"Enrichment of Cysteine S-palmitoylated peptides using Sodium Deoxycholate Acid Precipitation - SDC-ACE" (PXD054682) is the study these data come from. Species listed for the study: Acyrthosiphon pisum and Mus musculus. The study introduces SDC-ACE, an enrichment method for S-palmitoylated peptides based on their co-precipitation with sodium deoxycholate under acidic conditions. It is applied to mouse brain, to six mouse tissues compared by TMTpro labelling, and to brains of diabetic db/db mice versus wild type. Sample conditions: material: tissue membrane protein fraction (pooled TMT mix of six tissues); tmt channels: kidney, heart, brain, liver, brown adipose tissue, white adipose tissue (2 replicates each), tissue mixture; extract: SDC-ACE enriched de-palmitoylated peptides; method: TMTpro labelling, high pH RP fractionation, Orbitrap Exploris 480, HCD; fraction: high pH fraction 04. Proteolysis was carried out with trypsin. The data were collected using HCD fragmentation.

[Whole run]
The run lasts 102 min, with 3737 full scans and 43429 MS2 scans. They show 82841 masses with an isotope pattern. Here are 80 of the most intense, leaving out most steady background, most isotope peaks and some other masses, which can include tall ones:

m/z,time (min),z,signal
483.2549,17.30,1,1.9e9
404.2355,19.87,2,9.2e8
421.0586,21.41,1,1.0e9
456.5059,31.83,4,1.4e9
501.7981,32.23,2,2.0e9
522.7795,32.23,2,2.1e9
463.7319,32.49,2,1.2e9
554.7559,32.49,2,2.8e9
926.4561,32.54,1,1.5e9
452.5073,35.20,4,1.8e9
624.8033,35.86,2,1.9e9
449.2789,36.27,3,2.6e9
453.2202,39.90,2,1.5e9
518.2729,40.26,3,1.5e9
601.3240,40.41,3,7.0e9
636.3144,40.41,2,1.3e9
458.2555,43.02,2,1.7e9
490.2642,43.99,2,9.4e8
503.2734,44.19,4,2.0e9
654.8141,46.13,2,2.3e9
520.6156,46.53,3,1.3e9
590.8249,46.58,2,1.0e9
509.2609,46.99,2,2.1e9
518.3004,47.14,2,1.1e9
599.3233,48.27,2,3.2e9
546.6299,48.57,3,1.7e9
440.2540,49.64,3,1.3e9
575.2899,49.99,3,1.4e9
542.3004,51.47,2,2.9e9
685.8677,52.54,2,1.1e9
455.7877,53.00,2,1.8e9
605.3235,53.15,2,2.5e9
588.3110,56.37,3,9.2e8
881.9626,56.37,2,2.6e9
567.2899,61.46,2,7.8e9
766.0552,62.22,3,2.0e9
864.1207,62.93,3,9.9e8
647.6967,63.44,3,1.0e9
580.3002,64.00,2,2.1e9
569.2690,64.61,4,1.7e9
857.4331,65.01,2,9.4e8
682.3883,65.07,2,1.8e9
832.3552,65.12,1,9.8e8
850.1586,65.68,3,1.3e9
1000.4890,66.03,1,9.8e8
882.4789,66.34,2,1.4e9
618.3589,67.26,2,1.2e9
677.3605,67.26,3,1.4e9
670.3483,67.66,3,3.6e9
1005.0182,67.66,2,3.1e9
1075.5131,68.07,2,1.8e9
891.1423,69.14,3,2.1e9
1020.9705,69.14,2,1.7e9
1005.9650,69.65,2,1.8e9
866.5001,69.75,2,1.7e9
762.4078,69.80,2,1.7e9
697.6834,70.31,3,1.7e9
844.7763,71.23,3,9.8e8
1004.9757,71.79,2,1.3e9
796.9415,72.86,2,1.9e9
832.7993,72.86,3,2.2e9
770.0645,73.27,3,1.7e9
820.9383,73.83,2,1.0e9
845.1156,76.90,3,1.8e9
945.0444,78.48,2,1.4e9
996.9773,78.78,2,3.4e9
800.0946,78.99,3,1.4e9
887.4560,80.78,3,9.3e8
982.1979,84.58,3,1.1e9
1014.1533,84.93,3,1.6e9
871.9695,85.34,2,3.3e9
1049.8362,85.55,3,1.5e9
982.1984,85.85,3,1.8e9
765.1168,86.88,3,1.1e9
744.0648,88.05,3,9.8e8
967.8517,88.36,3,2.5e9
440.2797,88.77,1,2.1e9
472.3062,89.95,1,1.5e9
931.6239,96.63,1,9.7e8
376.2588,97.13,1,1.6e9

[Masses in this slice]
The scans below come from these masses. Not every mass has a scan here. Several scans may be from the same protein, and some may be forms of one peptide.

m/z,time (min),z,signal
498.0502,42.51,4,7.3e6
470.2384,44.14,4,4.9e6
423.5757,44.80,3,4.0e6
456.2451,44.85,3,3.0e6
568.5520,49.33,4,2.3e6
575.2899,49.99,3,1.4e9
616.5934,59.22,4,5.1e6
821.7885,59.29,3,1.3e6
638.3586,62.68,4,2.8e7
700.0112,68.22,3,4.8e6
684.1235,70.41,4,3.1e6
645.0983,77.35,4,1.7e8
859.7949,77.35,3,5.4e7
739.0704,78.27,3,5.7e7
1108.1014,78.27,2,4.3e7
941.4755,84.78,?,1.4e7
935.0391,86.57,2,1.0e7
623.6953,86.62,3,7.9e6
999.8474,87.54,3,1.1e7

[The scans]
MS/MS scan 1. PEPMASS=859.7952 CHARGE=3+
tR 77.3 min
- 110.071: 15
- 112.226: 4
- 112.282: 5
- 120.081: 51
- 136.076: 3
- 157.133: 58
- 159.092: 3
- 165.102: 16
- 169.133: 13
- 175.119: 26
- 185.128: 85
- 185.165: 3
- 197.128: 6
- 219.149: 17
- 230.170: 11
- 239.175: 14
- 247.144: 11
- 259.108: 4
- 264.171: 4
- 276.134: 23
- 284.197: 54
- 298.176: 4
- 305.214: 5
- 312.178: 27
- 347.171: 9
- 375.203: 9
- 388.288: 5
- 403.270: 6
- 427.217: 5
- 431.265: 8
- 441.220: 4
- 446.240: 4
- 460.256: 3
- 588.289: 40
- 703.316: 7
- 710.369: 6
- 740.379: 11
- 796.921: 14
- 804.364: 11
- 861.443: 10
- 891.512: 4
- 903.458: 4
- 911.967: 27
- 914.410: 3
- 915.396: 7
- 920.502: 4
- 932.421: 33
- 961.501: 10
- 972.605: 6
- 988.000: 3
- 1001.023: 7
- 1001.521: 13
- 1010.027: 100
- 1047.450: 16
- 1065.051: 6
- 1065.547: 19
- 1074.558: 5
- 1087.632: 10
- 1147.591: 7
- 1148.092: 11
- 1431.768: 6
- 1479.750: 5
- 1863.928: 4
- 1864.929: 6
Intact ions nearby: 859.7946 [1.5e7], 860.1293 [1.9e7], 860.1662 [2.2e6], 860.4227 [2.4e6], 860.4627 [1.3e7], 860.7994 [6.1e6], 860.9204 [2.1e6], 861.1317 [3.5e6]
Annotated peaks: 175.119 y1 +R; 312.178 y2 +H; 441.220 y3 +E; 588.289 y4 +F; 703.316 y5 +D; 804.364 y6 +T; 932.421 y7 +Q; 1047.450 y8 +D; 1479.750 y9 +K[TMTpro]; 740.379 y9(2+); 796.921 y10(2+) +L; 861.443 y11(2+) +E; 911.967 y12(2+) +T; 961.501 y13(2+) +V; 1010.027 y14(2+) +P; 1147.591 y16(2+) +FQ; 185.128 b2 +AL; 284.197 b3 +V; 431.265 b4 +F; 914.410 y7-H2O; 915.396 y7-NH3; 903.458 y12-NH3(2+); 1001.023 y14-H2O(2+); 1001.521 y14-NH3(2+); 1065.051 y15-H2O(2+); 1065.547 y15-NH3(2+); 157.133 a2; 403.270 a4; 169.133 int. PV-CO; 197.128 int. PV; 219.149 int. VF-CO; 247.144 int. VF; 276.134 int. FQ; 298.176 int. PVT; 375.203 int. VFQ; 427.217 int. PVTE; 972.605 int. PVTELK[TMTpro]; 110.071 immonium H; 120.081 immonium F; 305.214 intact tag; 1148.092 y16(2+)+i
Sequence: ALVFQPVTELK[TMTpro]DQTDFEHR
Assignment confidence: 0.99
Protein: ATP-dependent 6-phosphofructokinase, muscle type (Pfkm, P47857)

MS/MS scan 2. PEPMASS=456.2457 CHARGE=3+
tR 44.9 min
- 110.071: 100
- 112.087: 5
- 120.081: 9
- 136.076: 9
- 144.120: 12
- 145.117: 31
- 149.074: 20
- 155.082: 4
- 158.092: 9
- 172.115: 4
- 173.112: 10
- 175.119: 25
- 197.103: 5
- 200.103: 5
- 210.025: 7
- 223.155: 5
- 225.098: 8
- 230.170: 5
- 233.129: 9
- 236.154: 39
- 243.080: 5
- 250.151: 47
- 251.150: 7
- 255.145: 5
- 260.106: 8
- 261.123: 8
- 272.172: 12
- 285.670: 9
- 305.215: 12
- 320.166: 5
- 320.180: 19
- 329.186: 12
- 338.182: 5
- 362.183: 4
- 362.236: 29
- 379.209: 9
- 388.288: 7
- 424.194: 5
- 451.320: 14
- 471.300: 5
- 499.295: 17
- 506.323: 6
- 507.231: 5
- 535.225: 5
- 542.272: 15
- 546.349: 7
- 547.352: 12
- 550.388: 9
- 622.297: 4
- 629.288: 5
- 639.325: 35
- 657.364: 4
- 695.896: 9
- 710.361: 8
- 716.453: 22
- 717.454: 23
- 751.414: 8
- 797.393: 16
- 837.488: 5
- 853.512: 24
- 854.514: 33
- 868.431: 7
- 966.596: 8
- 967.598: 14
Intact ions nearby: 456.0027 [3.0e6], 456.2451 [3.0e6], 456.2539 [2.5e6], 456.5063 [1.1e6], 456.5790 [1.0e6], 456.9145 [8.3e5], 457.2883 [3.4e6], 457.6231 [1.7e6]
Annotated peaks: 175.119 y1 +R; 379.209 y3 +FG; 542.272 y4 +Y; 639.325 y5 +P; 320.166 y5(2+); 710.361 y6 +A; 797.393 y7 +S; 868.431 y8 +A; 362.236 b1 +[TMTpro]-G; 499.295 b2 +H; 250.151 b2(2+); 285.670 b3(2+) +A; 657.364 b4 +S; 329.186 b4(2+); 158.092 y1-NH3; 362.183 y3-NH3; 622.297 y5-NH3; 320.180 b4-H2O(2+); 471.300 a2; 233.129 int. PY-CO; 261.123 int. PY; 110.071 immonium H; 112.087 immonium R-NH3; 120.081 immonium F; 136.076 immonium Y; 305.215 intact tag
Sequence: [TMTpro]-GHASAPYFGR
Assignment confidence: 0.99
Protein: NADH dehydrogenase [ubiquinone] 1 alpha subcomplex assembly factor 2 (Ndufaf2, Q59J78)

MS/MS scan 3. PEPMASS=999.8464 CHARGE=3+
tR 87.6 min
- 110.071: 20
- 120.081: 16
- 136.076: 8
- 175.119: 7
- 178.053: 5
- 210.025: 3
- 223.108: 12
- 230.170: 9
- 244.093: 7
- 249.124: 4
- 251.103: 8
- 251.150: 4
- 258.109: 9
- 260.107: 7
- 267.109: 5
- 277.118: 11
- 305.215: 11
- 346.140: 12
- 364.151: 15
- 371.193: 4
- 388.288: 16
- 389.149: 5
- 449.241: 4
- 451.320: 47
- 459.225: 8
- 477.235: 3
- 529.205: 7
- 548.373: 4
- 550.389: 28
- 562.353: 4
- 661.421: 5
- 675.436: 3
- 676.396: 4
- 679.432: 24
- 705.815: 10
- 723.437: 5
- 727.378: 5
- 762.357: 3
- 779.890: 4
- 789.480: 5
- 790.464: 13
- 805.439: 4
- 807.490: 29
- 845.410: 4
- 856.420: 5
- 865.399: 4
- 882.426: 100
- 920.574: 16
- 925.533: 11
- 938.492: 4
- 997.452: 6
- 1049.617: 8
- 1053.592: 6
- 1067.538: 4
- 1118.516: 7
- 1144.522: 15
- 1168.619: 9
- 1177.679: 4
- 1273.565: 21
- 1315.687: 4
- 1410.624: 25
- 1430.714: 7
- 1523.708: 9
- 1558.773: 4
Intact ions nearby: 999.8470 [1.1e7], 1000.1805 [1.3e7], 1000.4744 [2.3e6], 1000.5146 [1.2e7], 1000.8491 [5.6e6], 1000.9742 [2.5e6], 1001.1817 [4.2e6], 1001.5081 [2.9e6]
Annotated peaks: 451.320 y1 +K[TMTpro]; 550.389 y2 +V; 679.432 y3 +E; 807.490 y4 +Q; 920.574 y5 +I; 1049.617 y6 +E; 1177.679 y7 +Q; 251.103 b2 +SY; 925.533 b5 +LEK[TMTpro]; 1053.592 b6 +Q; 1168.619 b7 +D; 1315.687 b8 +F; 1430.714 b9 +D; 1558.773 b10 +Q; 779.890 b10(2+); 845.410 b11(2+) +M; 661.421 y3-H2O; 789.480 y4-H2O; 790.464 y4-NH3; 223.108 a2; 371.193 int. QEI; 389.149 int. MQE; 675.436 int. LEK[TMTpro]; 676.396 int. K[TMTpro]QD; 805.439 int. EK[TMTpro]QD; 120.081 immonium F; 136.076 immonium Y; 305.215 intact tag
Sequence: SYLEK[TMTpro]QDFDQMMQEIQEVK[TMTpro]
Assignment confidence: 0.99
Protein: Proton-coupled zinc antiporter SLC30A9, mitochondrial (Slc30a9, Q5IRJ6)

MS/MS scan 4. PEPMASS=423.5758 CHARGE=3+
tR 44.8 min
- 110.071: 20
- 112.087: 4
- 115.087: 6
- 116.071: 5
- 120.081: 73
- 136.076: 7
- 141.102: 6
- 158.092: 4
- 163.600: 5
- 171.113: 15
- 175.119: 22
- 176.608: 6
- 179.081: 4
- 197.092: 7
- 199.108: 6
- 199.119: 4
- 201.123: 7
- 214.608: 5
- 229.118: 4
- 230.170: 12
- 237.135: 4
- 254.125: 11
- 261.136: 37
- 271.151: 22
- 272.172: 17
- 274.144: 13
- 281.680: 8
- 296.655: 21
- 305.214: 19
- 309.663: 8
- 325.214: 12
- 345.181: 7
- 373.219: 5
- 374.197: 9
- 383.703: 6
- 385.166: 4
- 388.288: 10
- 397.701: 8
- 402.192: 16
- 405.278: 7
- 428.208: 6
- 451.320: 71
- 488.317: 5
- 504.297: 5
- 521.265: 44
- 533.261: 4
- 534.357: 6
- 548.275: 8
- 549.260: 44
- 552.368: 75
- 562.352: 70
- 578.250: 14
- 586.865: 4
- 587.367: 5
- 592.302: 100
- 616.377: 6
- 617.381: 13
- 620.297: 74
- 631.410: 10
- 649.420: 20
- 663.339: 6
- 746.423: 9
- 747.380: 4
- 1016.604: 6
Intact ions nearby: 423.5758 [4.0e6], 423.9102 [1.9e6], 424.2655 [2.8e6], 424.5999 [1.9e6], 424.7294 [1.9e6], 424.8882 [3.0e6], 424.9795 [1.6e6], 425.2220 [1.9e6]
Annotated peaks: 451.320 y1 +K[TMTpro]; 552.368 y2 +T; 649.420 y3 +P; 325.214 y3(2+); 271.151 b3 +GGR; 402.192 b4 +M; 549.260 b5 +F; 620.297 b6 +A; 534.357 y2-H2O; 631.410 y3-H2O; 254.125 b3-NH3; 385.166 b4-NH3; 374.197 a4; 521.265 a5; 592.302 a6; 171.113 int. PT-CO; 199.108 int. PT; 112.087 immonium R-NH3; 120.081 immonium F; 305.214 intact tag
Sequence: GGRMFAPTK[TMTpro]
Assignment confidence: 0.99
Protein: Large ribosomal subunit protein uL4 (Rpl4, Q9D8E6)

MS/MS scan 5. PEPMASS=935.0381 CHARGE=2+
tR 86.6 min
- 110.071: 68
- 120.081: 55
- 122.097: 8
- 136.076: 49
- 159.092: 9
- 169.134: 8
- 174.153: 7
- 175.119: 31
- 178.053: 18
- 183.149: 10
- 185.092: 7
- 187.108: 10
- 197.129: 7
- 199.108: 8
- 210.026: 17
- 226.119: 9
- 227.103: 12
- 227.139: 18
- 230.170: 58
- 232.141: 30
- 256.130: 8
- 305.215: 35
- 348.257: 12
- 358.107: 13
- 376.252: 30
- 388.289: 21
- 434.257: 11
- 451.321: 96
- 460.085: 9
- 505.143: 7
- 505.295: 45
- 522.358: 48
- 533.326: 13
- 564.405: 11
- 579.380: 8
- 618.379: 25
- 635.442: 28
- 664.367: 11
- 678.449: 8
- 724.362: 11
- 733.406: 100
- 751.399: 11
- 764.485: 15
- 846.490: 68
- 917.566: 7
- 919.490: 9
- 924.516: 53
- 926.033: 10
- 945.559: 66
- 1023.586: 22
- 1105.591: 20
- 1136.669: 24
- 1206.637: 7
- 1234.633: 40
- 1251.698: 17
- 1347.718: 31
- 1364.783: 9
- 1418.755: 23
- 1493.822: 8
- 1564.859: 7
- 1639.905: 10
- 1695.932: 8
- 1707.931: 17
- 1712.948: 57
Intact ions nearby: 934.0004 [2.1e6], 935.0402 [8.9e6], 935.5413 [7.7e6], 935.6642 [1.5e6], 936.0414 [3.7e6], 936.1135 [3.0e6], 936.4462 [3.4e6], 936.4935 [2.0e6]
Annotated peaks: 451.321 y1 +K[TMTpro]; 522.358 y2 +A; 635.442 y3 +L; 764.485 y4 +E; 924.516 y5 +C[Carbamidomethyl]; 1023.586 y6 +V; 1136.669 y7 +L; 1251.698 y8 +D; 1364.783 y9 +I; 1493.822 y10 +E; 376.252 b1 +[TMTpro]-A; 505.295 b2 +E; 618.379 b3 +I; 733.406 b4 +D; 846.490 b5 +L; 945.559 b6 +V; 1105.591 b7 +C[Carbamidomethyl]; 1234.633 b8 +E; 1347.718 b9 +L; 1418.755 b10 +A; 348.257 a1; 917.566 a6; 1206.637 a8; 926.033 prec-H2O(2+); 305.215 intact tag
Sequence: [TMTpro]-AEIDLVC[Carbamidomethyl]ELAK[TMTpro]
Assignment confidence: 0.99
Protein: Monofunctional C1-tetrahydrofolate synthase, mitochondrial (Mthfd1l, Q3V3R1)

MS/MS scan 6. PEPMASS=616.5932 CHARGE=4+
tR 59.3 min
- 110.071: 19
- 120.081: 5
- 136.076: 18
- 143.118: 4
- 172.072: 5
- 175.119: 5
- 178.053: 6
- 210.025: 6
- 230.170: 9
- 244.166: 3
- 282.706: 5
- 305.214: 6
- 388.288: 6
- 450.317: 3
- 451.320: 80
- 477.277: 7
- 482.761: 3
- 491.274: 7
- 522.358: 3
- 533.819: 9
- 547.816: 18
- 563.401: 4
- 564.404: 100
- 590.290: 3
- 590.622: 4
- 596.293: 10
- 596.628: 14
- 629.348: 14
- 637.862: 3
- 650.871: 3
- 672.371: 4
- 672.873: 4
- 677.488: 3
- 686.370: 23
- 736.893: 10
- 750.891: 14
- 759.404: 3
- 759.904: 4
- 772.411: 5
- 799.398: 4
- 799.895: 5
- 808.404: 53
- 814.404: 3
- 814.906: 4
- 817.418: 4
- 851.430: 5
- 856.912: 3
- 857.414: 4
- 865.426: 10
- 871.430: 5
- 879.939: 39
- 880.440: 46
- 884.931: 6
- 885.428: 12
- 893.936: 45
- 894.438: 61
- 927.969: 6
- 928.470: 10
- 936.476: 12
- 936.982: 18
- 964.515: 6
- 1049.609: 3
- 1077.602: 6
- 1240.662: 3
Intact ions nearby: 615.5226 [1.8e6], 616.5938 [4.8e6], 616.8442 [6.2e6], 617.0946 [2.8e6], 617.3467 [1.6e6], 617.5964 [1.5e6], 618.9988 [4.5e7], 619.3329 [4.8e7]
Annotated peaks: 451.320 y1 +K[TMTpro]; 564.404 y2 +I; 282.706 y2(2+); 677.488 y3 +I; 491.274 b8(2+); 547.816 b9(2+) +I; 629.348 b10(2+) +Y; 686.370 b11(2+) +N; 750.891 b12(2+) +E; 808.404 b13(2+) +D; 865.426 b14(2+) +N; 893.936 b15(2+) +G; 596.293 b15(3+); 851.430 b7-NH3; 964.515 b8-NH3; 482.761 b8-NH3(2+); 1077.602 b9-NH3; 1240.662 b10-NH3; 799.398 b13-H2O(2+); 799.895 b13-NH3(2+); 856.912 b14-NH3(2+); 884.931 b15-H2O(2+); 885.428 b15-NH3(2+); 172.072 int. NG; 136.076 immonium Y; 305.214 intact tag; 596.628 b15(3+)+i; 857.414 b14-NH3(2+)+i; 894.438 b15(2+)+i
Sequence: IQRRGPC[Carbamidomethyl]IIYNEDNGIIK[TMTpro]
Assignment confidence: 0.99
Protein: Large ribosomal subunit protein uL4 (Rpl4, Q9D8E6)

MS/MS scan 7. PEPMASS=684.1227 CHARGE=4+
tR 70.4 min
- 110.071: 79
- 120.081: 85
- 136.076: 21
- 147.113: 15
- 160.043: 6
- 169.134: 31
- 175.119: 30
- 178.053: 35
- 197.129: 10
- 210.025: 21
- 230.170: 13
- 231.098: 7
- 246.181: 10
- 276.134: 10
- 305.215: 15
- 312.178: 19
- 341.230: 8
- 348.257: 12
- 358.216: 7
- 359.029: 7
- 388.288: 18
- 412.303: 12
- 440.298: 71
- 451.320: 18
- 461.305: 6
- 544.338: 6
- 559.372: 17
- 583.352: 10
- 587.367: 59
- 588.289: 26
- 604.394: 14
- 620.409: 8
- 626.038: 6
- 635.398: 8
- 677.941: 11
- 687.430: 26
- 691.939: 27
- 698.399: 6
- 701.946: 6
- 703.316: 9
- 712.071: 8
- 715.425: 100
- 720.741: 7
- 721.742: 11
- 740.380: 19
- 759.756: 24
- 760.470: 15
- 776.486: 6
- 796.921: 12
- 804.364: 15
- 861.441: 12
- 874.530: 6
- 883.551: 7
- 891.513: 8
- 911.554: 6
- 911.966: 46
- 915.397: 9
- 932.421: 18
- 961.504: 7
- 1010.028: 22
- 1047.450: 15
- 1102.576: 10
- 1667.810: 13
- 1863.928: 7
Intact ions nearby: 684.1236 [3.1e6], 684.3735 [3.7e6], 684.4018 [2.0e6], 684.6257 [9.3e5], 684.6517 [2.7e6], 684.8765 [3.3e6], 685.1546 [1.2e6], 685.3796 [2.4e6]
Relative to scan 1, the neutral mass is about 156.10 Da heavier. Recurring here: that scan's y7, y8, y9(2+), y10(2+), y11(2+), y12(2+), y13(2+) and y14(2+). Shifted by that mass: scan 1's b2 to 341.230 (b3 here), b3 to 440.298 (b4 here), b4 to 587.367 (b5 here).
Annotated peaks: 175.119 y1 +R; 312.178 y2 +H; 588.289 y4 +FE; 703.316 y5 +D; 804.364 y6 +T; 932.421 y7 +Q; 1047.450 y8 +D; 740.380 y9(2+) +K[TMTpro]; 796.921 y10(2+) +L; 861.441 y11(2+) +E; 911.966 y12(2+) +T; 961.504 y13(2+) +V; 1010.028 y14(2+) +P; 341.230 b3 +RAL; 440.298 b4 +V; 587.367 b5 +F; 715.425 b6 +Q; 358.216 b6(2+); 911.554 b8 +PV; 915.397 y7-NH3; 698.399 b6-NH3; 412.303 a4; 559.372 a5; 687.430 a6; 883.551 a8; 169.134 int. PV-CO; 197.129 int. PV; 231.098 int. TE; 276.134 int. FQ; 776.486 int. TELK[TMTpro]; 110.071 immonium H; 120.081 immonium F; 305.215 intact tag
Sequence: RALVFQPVTELK[TMTpro]DQTDFEHR
Assignment confidence: 0.99
Protein: ATP-dependent 6-phosphofructokinase, muscle type (Pfkm, P47857)

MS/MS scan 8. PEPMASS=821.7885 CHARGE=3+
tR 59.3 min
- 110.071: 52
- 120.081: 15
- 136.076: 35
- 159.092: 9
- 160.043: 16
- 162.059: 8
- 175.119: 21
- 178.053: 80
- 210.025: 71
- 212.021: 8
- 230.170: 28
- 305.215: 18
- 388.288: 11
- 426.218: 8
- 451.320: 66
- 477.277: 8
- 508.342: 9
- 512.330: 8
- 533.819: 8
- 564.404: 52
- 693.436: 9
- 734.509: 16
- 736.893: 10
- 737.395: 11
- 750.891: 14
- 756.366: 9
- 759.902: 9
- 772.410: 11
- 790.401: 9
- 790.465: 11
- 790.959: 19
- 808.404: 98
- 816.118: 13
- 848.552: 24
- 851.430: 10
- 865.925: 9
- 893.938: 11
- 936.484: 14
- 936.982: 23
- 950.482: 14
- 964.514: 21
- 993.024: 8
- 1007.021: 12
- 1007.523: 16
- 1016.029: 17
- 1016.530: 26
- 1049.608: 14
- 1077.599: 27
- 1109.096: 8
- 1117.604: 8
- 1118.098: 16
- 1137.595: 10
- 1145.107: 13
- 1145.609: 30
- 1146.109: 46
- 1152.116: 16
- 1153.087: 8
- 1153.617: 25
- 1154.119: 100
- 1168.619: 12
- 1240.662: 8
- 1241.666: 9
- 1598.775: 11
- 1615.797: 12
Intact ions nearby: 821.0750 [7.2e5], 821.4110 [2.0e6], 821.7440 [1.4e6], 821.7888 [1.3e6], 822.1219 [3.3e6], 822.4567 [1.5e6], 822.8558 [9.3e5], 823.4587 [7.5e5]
Same neutral mass as scan 6, in a different charge state and at about the same time. The peaks in common include that scan's b12(2+), b13(2+), b15(2+), y1 and y2.
Annotated peaks: 451.320 y1 +K[TMTpro]; 564.404 y2 +I; 734.509 y4 +GI; 848.552 y5 +N; 750.891 b12(2+); 1615.797 b13 +D; 808.404 b13(2+); 893.938 b15(2+) +NG; 950.482 b16(2+) +I; 1007.021 b17(2+) +I; 851.430 b7-NH3; 426.218 b7-NH3(2+); 964.514 b8-NH3; 1077.599 b9-NH3; 1240.662 b10-NH3; 1598.775 b13-NH3; 816.118 prec-NH3(3+); 136.076 immonium Y; 305.215 intact tag; 1007.523 b17(2+)+i; 1241.666 b10-NH3+i
Sequence: IQRRGPC[Carbamidomethyl]IIYNEDNGIIK[TMTpro]
Assignment confidence: 0.90
Protein: Large ribosomal subunit protein uL4 (Rpl4, Q9D8E6)

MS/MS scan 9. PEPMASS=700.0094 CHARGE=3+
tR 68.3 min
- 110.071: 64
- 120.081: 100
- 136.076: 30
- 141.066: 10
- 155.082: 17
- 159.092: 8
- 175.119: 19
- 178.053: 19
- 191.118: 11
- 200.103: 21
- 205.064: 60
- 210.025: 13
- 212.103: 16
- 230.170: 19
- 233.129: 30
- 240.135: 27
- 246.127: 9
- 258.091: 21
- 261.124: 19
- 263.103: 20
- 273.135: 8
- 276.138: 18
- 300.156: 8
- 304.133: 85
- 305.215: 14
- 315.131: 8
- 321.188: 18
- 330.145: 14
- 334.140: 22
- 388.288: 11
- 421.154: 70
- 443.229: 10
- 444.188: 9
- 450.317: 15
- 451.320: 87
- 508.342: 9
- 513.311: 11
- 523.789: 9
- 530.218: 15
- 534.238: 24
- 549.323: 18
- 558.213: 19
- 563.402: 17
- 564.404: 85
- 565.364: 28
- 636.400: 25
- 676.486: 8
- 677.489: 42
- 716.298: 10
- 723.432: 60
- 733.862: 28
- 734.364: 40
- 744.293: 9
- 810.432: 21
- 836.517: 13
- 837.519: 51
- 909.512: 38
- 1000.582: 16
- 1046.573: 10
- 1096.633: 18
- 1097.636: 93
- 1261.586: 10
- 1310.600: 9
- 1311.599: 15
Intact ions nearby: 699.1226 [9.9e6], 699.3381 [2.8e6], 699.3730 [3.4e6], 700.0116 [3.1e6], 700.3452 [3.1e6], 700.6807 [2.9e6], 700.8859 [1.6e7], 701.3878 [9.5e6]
Annotated peaks: 451.320 y1 +K[TMTpro]; 508.342 y2 +G; 565.364 y3 +G; 636.400 y4 +A; 723.432 y5 +S; 909.512 y6 +W; 1046.573 y7 +H; 523.789 y7(2+); 733.862 y10(2+) +PC[Carbamidomethyl]Y; 200.103 b3 +AGA; 444.188 b5-H2O; 334.140 int. AFD; 421.154 int. PC[Carbamidomethyl]Y; 558.213 int. PC[Carbamidomethyl]YH; 744.293 int. PC[Carbamidomethyl]YHW; 110.071 immonium H; 120.081 immonium F; 136.076 immonium Y; 159.092 immonium W; 305.215 intact tag; 734.364 y10(2+)+i
Sequence: AGAFDAVPC[Carbamidomethyl]YHWSAGGK[TMTpro]
Assignment confidence: 0.99
Protein: Monofunctional C1-tetrahydrofolate synthase, mitochondrial (Mthfd1l, Q3V3R1)

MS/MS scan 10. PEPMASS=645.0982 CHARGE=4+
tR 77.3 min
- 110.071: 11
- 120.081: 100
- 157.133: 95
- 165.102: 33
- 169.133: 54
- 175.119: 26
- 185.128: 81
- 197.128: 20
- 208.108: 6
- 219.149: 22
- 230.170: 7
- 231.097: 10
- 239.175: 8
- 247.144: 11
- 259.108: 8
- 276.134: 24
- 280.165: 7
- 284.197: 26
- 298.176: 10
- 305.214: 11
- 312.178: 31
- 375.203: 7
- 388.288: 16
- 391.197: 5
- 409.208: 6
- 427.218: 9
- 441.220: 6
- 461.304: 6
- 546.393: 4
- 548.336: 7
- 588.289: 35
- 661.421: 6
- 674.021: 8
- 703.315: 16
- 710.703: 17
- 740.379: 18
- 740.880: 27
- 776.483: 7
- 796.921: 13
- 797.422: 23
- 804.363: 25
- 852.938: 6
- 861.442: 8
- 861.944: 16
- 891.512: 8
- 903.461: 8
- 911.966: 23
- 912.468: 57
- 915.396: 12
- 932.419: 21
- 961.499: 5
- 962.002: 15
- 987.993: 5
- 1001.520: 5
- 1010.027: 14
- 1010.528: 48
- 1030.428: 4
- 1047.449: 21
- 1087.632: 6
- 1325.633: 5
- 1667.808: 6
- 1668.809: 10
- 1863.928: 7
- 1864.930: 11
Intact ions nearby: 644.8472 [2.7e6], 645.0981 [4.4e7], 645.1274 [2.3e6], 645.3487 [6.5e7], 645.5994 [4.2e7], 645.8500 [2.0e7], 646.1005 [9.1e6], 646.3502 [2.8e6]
Same neutral mass as scan 1, in a different charge state and at about the same time. The peaks in common include scan 1's y7, y8, y9(2+), y10(2+), y11(2+), y12(2+), y13(2+) and y14(2+).
Annotated peaks: 175.119 y1 +R; 312.178 y2 +H; 441.220 y3 +E; 588.289 y4 +F; 703.315 y5 +D; 804.363 y6 +T; 932.419 y7 +Q; 1047.449 y8 +D; 740.379 y9(2+) +K[TMTpro]; 796.921 y10(2+) +L; 861.442 y11(2+) +E; 911.966 y12(2+) +T; 961.499 y13(2+) +V; 1010.027 y14(2+) +P; 185.128 b2 +AL; 284.197 b3 +V; 915.396 y7-NH3; 1030.428 y8-NH3; 1001.520 y14-NH3(2+); 157.133 a2; 169.133 int. PV-CO; 197.128 int. PV; 219.149 int. VF-CO; 231.097 int. TE; 247.144 int. VF; 276.134 int. FQ; 280.165 int. PVT-H2O; 298.176 int. PVT; 375.203 int. VFQ; 427.218 int. PVTE; 546.393 int. LK[TMTpro]; 548.336 int. K[TMTpro]D; 661.421 int. LK[TMTpro]D; 776.483 int. TELK[TMTpro]; 110.071 immonium H; 120.081 immonium F; 305.214 intact tag; 740.880 y9(2+)+i; 797.422 y10(2+)+i
Sequence: ALVFQPVTELK[TMTpro]DQTDFEHR
Assignment confidence: 0.99
Protein: ATP-dependent 6-phosphofructokinase, muscle type (Pfkm, P47857)

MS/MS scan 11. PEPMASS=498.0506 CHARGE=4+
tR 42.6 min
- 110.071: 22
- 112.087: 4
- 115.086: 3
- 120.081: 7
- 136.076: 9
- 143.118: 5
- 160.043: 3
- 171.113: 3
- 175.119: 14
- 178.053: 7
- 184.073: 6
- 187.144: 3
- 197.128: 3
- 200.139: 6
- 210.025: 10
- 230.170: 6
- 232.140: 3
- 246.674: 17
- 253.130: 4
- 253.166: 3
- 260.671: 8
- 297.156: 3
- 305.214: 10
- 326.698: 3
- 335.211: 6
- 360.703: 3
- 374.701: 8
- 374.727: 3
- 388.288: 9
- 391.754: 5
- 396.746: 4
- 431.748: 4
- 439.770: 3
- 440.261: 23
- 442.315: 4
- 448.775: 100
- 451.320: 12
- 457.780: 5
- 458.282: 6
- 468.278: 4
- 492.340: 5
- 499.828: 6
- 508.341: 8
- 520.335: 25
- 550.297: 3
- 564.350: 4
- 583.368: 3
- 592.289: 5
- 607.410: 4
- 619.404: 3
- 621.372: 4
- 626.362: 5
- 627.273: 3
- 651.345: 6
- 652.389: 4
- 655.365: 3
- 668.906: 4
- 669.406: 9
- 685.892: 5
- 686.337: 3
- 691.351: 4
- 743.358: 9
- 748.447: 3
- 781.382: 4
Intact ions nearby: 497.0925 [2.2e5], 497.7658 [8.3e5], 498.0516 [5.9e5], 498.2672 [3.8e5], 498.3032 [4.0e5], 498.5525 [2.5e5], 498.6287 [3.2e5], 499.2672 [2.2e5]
Annotated peaks: 451.320 y1 +K[TMTpro]; 442.315 y2(2+) +K[TMTpro]; 499.828 y3(2+) +D; 564.350 y4(2+) +E; 621.372 y5(2+) +N; 685.892 y6(2+) +E; 520.335 b4; 260.671 b4(2+); 619.404 b5 +V; 748.447 b6 +E; 374.727 b6(2+); 431.748 b7(2+) +N; 253.166 b2-NH3; 492.340 a4; 110.071 immonium H; 112.087 immonium R-NH3; 305.214 intact tag
Sequence: IRLHVENEDK[TMTpro]K[TMTpro]
Assignment confidence: 0.99
Protein: Coatomer subunit delta (Arcn1, Q5XJY5)

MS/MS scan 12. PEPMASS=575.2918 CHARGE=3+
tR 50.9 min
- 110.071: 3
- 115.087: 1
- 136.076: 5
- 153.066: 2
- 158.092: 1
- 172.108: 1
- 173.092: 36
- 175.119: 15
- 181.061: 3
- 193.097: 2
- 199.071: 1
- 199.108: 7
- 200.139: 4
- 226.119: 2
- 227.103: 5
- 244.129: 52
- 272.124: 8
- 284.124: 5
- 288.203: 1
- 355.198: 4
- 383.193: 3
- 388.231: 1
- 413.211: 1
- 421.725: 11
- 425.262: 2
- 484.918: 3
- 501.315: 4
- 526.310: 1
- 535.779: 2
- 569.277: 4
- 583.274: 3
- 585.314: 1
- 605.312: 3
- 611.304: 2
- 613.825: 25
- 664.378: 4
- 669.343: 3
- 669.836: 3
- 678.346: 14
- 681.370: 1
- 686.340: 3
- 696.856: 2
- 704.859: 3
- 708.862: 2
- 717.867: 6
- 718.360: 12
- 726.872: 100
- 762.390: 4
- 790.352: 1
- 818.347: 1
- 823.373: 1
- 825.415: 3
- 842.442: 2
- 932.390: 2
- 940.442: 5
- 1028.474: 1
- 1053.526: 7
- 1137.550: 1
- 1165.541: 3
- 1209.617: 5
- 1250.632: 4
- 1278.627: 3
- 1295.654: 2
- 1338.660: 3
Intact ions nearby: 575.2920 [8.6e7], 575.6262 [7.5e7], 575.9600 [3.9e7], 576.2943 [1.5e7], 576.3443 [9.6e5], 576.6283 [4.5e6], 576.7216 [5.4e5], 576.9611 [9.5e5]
Annotated peaks: -
Sequence: no confident match

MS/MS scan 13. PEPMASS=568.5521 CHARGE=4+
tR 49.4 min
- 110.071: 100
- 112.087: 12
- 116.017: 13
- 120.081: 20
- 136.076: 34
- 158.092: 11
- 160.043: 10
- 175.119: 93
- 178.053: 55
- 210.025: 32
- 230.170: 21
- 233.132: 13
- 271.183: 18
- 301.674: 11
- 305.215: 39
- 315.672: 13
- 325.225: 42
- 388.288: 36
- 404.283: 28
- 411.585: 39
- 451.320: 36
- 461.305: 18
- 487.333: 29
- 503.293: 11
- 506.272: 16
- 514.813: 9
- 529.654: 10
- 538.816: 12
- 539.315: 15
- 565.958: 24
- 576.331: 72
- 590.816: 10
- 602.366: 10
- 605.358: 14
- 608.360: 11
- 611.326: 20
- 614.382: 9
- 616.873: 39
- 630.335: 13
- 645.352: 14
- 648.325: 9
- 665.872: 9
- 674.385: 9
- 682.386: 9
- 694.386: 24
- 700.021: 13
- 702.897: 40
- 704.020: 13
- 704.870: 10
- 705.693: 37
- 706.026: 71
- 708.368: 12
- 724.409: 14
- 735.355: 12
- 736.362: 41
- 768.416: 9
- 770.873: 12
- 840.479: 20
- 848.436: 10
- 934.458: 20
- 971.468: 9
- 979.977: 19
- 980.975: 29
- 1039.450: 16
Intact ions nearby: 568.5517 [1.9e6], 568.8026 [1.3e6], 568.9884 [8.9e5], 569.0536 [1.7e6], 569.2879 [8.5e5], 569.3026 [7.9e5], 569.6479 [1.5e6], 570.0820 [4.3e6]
Annotated peaks: 175.119 y1 +R; 271.183 y4(2+) +PLR; 487.333 y5(2+) +K[TMTpro]; 325.225 y5(3+); 616.873 y8(2+) +SGD; 411.585 y8(3+); 674.385 y9(2+) +D; 702.897 y10(2+) +G; 768.416 y11(2+) +M; 848.436 y12(2+) +C[Carbamidomethyl]; 565.958 y12(3+); 934.458 y14(2+) +GD; 404.283 b1 +[TMTpro]-V; 461.305 b2 +G; 576.331 b3 +D; 736.362 b4 +C[Carbamidomethyl]; 1039.450 b7 +MGD; 158.092 y1-NH3; 608.360 y8-NH3(2+); 665.872 y9-NH3(2+); 694.386 y10-NH3(2+); 708.368 a4; 605.358 int. GDK[TMTpro]; 112.087 immonium R-NH3; 305.215 intact tag
Sequence: [TMTpro]-VGDC[Carbamidomethyl]MGDSGDK[TMTpro]PLRR
Assignment confidence: 0.99
Protein: Sodium-dependent phosphate transporter 1 (Slc20a1, Q61609)

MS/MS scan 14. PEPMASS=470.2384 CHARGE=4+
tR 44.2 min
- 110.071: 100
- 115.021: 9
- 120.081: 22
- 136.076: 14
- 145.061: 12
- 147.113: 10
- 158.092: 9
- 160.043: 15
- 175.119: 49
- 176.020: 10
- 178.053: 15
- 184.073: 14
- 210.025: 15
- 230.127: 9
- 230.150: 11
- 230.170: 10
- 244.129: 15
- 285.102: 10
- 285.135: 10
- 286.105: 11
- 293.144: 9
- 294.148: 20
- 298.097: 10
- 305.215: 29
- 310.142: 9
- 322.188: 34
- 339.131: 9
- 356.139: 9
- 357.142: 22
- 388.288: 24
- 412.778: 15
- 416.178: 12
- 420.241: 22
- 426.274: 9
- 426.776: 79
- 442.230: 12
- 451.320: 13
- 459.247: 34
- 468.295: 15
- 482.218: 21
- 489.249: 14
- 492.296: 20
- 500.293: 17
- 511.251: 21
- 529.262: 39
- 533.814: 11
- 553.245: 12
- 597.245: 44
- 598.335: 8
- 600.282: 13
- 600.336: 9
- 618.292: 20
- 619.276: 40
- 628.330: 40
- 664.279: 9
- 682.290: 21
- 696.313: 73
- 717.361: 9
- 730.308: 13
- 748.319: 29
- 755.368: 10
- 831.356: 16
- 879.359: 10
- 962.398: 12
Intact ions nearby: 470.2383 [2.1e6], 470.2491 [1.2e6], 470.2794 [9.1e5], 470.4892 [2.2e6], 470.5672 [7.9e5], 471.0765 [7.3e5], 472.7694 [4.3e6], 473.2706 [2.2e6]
Annotated peaks: 175.119 y1 +R; 322.188 y2 +F; 459.247 y3 +H; 230.127 y3(2+); 619.276 y4 +C[Carbamidomethyl]; 310.142 y4(2+); 748.319 y5 +E; 879.359 y6 +M; 420.241 b1 +[TMTpro]-D; 426.776 b2(2+) +K[TMTpro]; 500.293 b3(2+) +M[Oxidation]; 158.092 y1-NH3; 730.308 y5-H2O; 962.398 y7-CH4SO; 110.071 immonium H; 120.081 immonium F; 305.215 intact tag
Sequence: [TMTpro]-DK[TMTpro]M[Oxidation]MEC[Carbamidomethyl]HFR
Assignment confidence: 0.95
Protein: Mitochondrial tRNA-specific 2-thiouridylase 1 (Trmu, Q9DAT5)

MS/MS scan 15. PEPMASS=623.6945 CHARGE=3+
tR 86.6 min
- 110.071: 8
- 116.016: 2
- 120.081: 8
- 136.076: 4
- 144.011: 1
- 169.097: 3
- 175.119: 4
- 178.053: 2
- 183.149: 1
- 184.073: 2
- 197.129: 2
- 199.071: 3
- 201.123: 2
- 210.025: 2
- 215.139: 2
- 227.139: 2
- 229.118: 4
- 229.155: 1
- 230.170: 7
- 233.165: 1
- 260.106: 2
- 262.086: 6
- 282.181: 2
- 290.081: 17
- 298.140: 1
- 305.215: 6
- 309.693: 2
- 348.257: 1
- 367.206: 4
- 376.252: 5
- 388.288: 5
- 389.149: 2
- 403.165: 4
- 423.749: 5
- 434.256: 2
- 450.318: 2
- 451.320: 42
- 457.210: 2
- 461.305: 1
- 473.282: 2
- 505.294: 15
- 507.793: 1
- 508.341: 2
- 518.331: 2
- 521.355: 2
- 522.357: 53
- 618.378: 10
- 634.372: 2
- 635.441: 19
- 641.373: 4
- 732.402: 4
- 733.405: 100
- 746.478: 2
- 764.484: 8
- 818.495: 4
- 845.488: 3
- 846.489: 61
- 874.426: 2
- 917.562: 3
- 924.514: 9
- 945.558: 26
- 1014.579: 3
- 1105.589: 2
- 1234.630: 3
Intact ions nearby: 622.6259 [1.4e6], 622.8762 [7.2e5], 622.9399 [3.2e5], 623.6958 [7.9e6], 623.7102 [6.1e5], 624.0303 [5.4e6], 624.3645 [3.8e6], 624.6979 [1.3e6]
Same neutral mass as scan 5, in a different charge state and at about the same time. Shared peaks include that scan's b6, b7, b8, y1, y2, y3, y4 and y5.
Annotated peaks: 451.320 y1 +K[TMTpro]; 522.357 y2 +A; 635.441 y3 +L; 764.484 y4 +E; 924.514 y5 +C[Carbamidomethyl]; 376.252 b1 +[TMTpro]-A; 505.294 b2 +E; 618.378 b3 +I; 733.405 b4 +D; 846.489 b5 +L; 945.558 b6 +V; 1105.589 b7 +C[Carbamidomethyl]; 1234.630 b8 +E; 746.478 y4-H2O; 348.257 a1; 818.495 a5; 917.562 a6; 201.123 int. ID-CO; 229.118 int. ID; 260.106 int. VC[Carbamidomethyl]; 262.086 int. C[Carbamidomethyl]E-CO; 290.081 int. C[Carbamidomethyl]E; 389.149 int. VC[Carbamidomethyl]E; 403.165 int. C[Carbamidomethyl]EL; 305.215 intact tag
Sequence: [TMTpro]-AEIDLVC[Carbamidomethyl]ELAK[TMTpro]
Assignment confidence: 0.99
Protein: Monofunctional C1-tetrahydrofolate synthase, mitochondrial (Mthfd1l, Q3V3R1)

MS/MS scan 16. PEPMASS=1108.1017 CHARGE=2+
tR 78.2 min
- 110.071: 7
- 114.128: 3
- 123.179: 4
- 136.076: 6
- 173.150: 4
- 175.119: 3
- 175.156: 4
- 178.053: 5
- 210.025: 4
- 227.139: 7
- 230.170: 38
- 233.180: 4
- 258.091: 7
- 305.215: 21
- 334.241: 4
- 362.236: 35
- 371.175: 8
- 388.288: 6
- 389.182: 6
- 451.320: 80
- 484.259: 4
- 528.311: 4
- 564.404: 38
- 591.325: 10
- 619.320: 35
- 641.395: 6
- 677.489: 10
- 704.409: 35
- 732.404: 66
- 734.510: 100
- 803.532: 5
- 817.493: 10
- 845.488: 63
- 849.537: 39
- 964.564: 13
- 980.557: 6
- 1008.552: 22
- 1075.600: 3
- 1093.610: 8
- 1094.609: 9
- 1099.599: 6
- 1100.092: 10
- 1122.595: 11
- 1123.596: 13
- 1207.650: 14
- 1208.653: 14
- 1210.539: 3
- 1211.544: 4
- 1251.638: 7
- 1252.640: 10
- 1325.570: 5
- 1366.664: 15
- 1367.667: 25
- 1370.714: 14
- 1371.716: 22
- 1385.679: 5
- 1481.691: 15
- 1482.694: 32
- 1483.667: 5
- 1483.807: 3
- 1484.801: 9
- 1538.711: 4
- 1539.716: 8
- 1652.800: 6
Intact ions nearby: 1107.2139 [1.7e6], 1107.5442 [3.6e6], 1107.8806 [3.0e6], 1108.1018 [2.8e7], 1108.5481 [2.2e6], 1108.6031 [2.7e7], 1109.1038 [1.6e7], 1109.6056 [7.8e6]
Relative to scan 8, this peptide measures about 248.15 Da lighter. Recurring here: scan 8's y1, y2 and y4.
Annotated peaks: 451.320 y1 +K[TMTpro]; 564.404 y2 +I; 677.489 y3 +I; 734.510 y4 +G; 849.537 y5 +N[Deamidated]; 964.564 y6 +D; 1093.610 y7 +E; 1207.650 y8 +N; 1370.714 y9 +Y; 1483.807 y10 +I; 362.236 b1 +[TMTpro]-G; 619.320 b3 +PC[Carbamidomethyl]; 732.404 b4 +I; 845.488 b5 +I; 1008.552 b6 +Y; 1122.595 b7 +N; 1251.638 b8 +E; 1366.664 b9 +D; 1481.691 b10 +N[Deamidated]; 1538.711 b11 +G; 1075.600 y7-H2O; 334.241 a1; 591.325 a3; 704.409 a4; 817.493 a5; 980.557 a6; 258.091 int. PC[Carbamidomethyl]; 371.175 int. PC[Carbamidomethyl]I; 484.259 int. PC[Carbamidomethyl]II; 136.076 immonium Y; 305.215 intact tag; 1094.609 y7+i; 1123.596 b7+i; 1208.653 y8+i; 1252.640 b8+i; 1367.667 b9+i; 1371.716 y9+i
Sequence: [TMTpro]-GPC[Carbamidomethyl]IIYNEDN[Deamidated]GIIK[TMTpro]
Assignment confidence: 0.99
Protein: Large ribosomal subunit protein uL4 (Rpl4, Q9D8E6)

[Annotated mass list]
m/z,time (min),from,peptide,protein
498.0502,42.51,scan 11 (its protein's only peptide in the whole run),IRLHVENEDK[TMTpro]K[TMTpro],Arcn1 (rests on one peptide)
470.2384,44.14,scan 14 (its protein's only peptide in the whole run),[TMTpro]-DK[TMTpro]M[Oxidation]MEC[Carbamidomethyl]HFR,Trmu (rests on one peptide)
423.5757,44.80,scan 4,GGRMFAPTK[TMTpro],Rpl4
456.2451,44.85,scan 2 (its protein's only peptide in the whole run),[TMTpro]-GHASAPYFGR,Ndufaf2 (rests on one peptide)
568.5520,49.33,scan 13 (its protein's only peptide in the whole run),[TMTpro]-VGDC[Carbamidomethyl]MGDSGDK[TMTpro]PLRR,Slc20a1 (rests on one peptide)
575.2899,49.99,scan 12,no label,-
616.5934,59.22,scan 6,IQRRGPC[Carbamidomethyl]IIYNEDNGIIK[TMTpro],Rpl4
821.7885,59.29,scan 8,IQRRGPC[Carbamidomethyl]IIYNEDNGIIK[TMTpro],Rpl4
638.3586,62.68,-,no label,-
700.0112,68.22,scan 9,AGAFDAVPC[Carbamidomethyl]YHWSAGGK[TMTpro],Mthfd1l
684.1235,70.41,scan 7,RALVFQPVTELK[TMTpro]DQTDFEHR,Pfkm
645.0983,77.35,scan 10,ALVFQPVTELK[TMTpro]DQTDFEHR,Pfkm
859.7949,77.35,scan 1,ALVFQPVTELK[TMTpro]DQTDFEHR,Pfkm
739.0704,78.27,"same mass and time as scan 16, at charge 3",[TMTpro]-GPC[Carbamidomethyl]IIYNEDN[Deamidated]GIIK[TMTpro],Rpl4
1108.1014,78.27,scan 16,[TMTpro]-GPC[Carbamidomethyl]IIYNEDN[Deamidated]GIIK[TMTpro],Rpl4
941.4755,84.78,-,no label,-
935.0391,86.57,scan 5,[TMTpro]-AEIDLVC[Carbamidomethyl]ELAK[TMTpro],Mthfd1l
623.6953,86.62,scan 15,[TMTpro]-AEIDLVC[Carbamidomethyl]ELAK[TMTpro],Mthfd1l
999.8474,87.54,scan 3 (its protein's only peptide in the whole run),SYLEK[TMTpro]QDFDQMMQEIQEVK[TMTpro],Slc30a9 (rests on one peptide)

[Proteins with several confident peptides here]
- Scans 1, 7 and 10: 2 peptides of ATP-dependent 6-phosphofructokinase, muscle type (Pfkm, P47857). These scans cover residues 716-735 of its 780 residues.
- Scans 4, 6, 8 and 16: 3 peptides of Large ribosomal subunit protein uL4 (Rpl4, Q9D8E6). These scans cover residues 98-106 and 202-219 of its 419 residues.
- Scans 5, 9 and 15: 2 peptides of Monofunctional C1-tetrahydrofolate synthase, mitochondrial (Mthfd1l, Q3V3R1). These scans cover residues 807-817 and 819-835 of its 977 residues.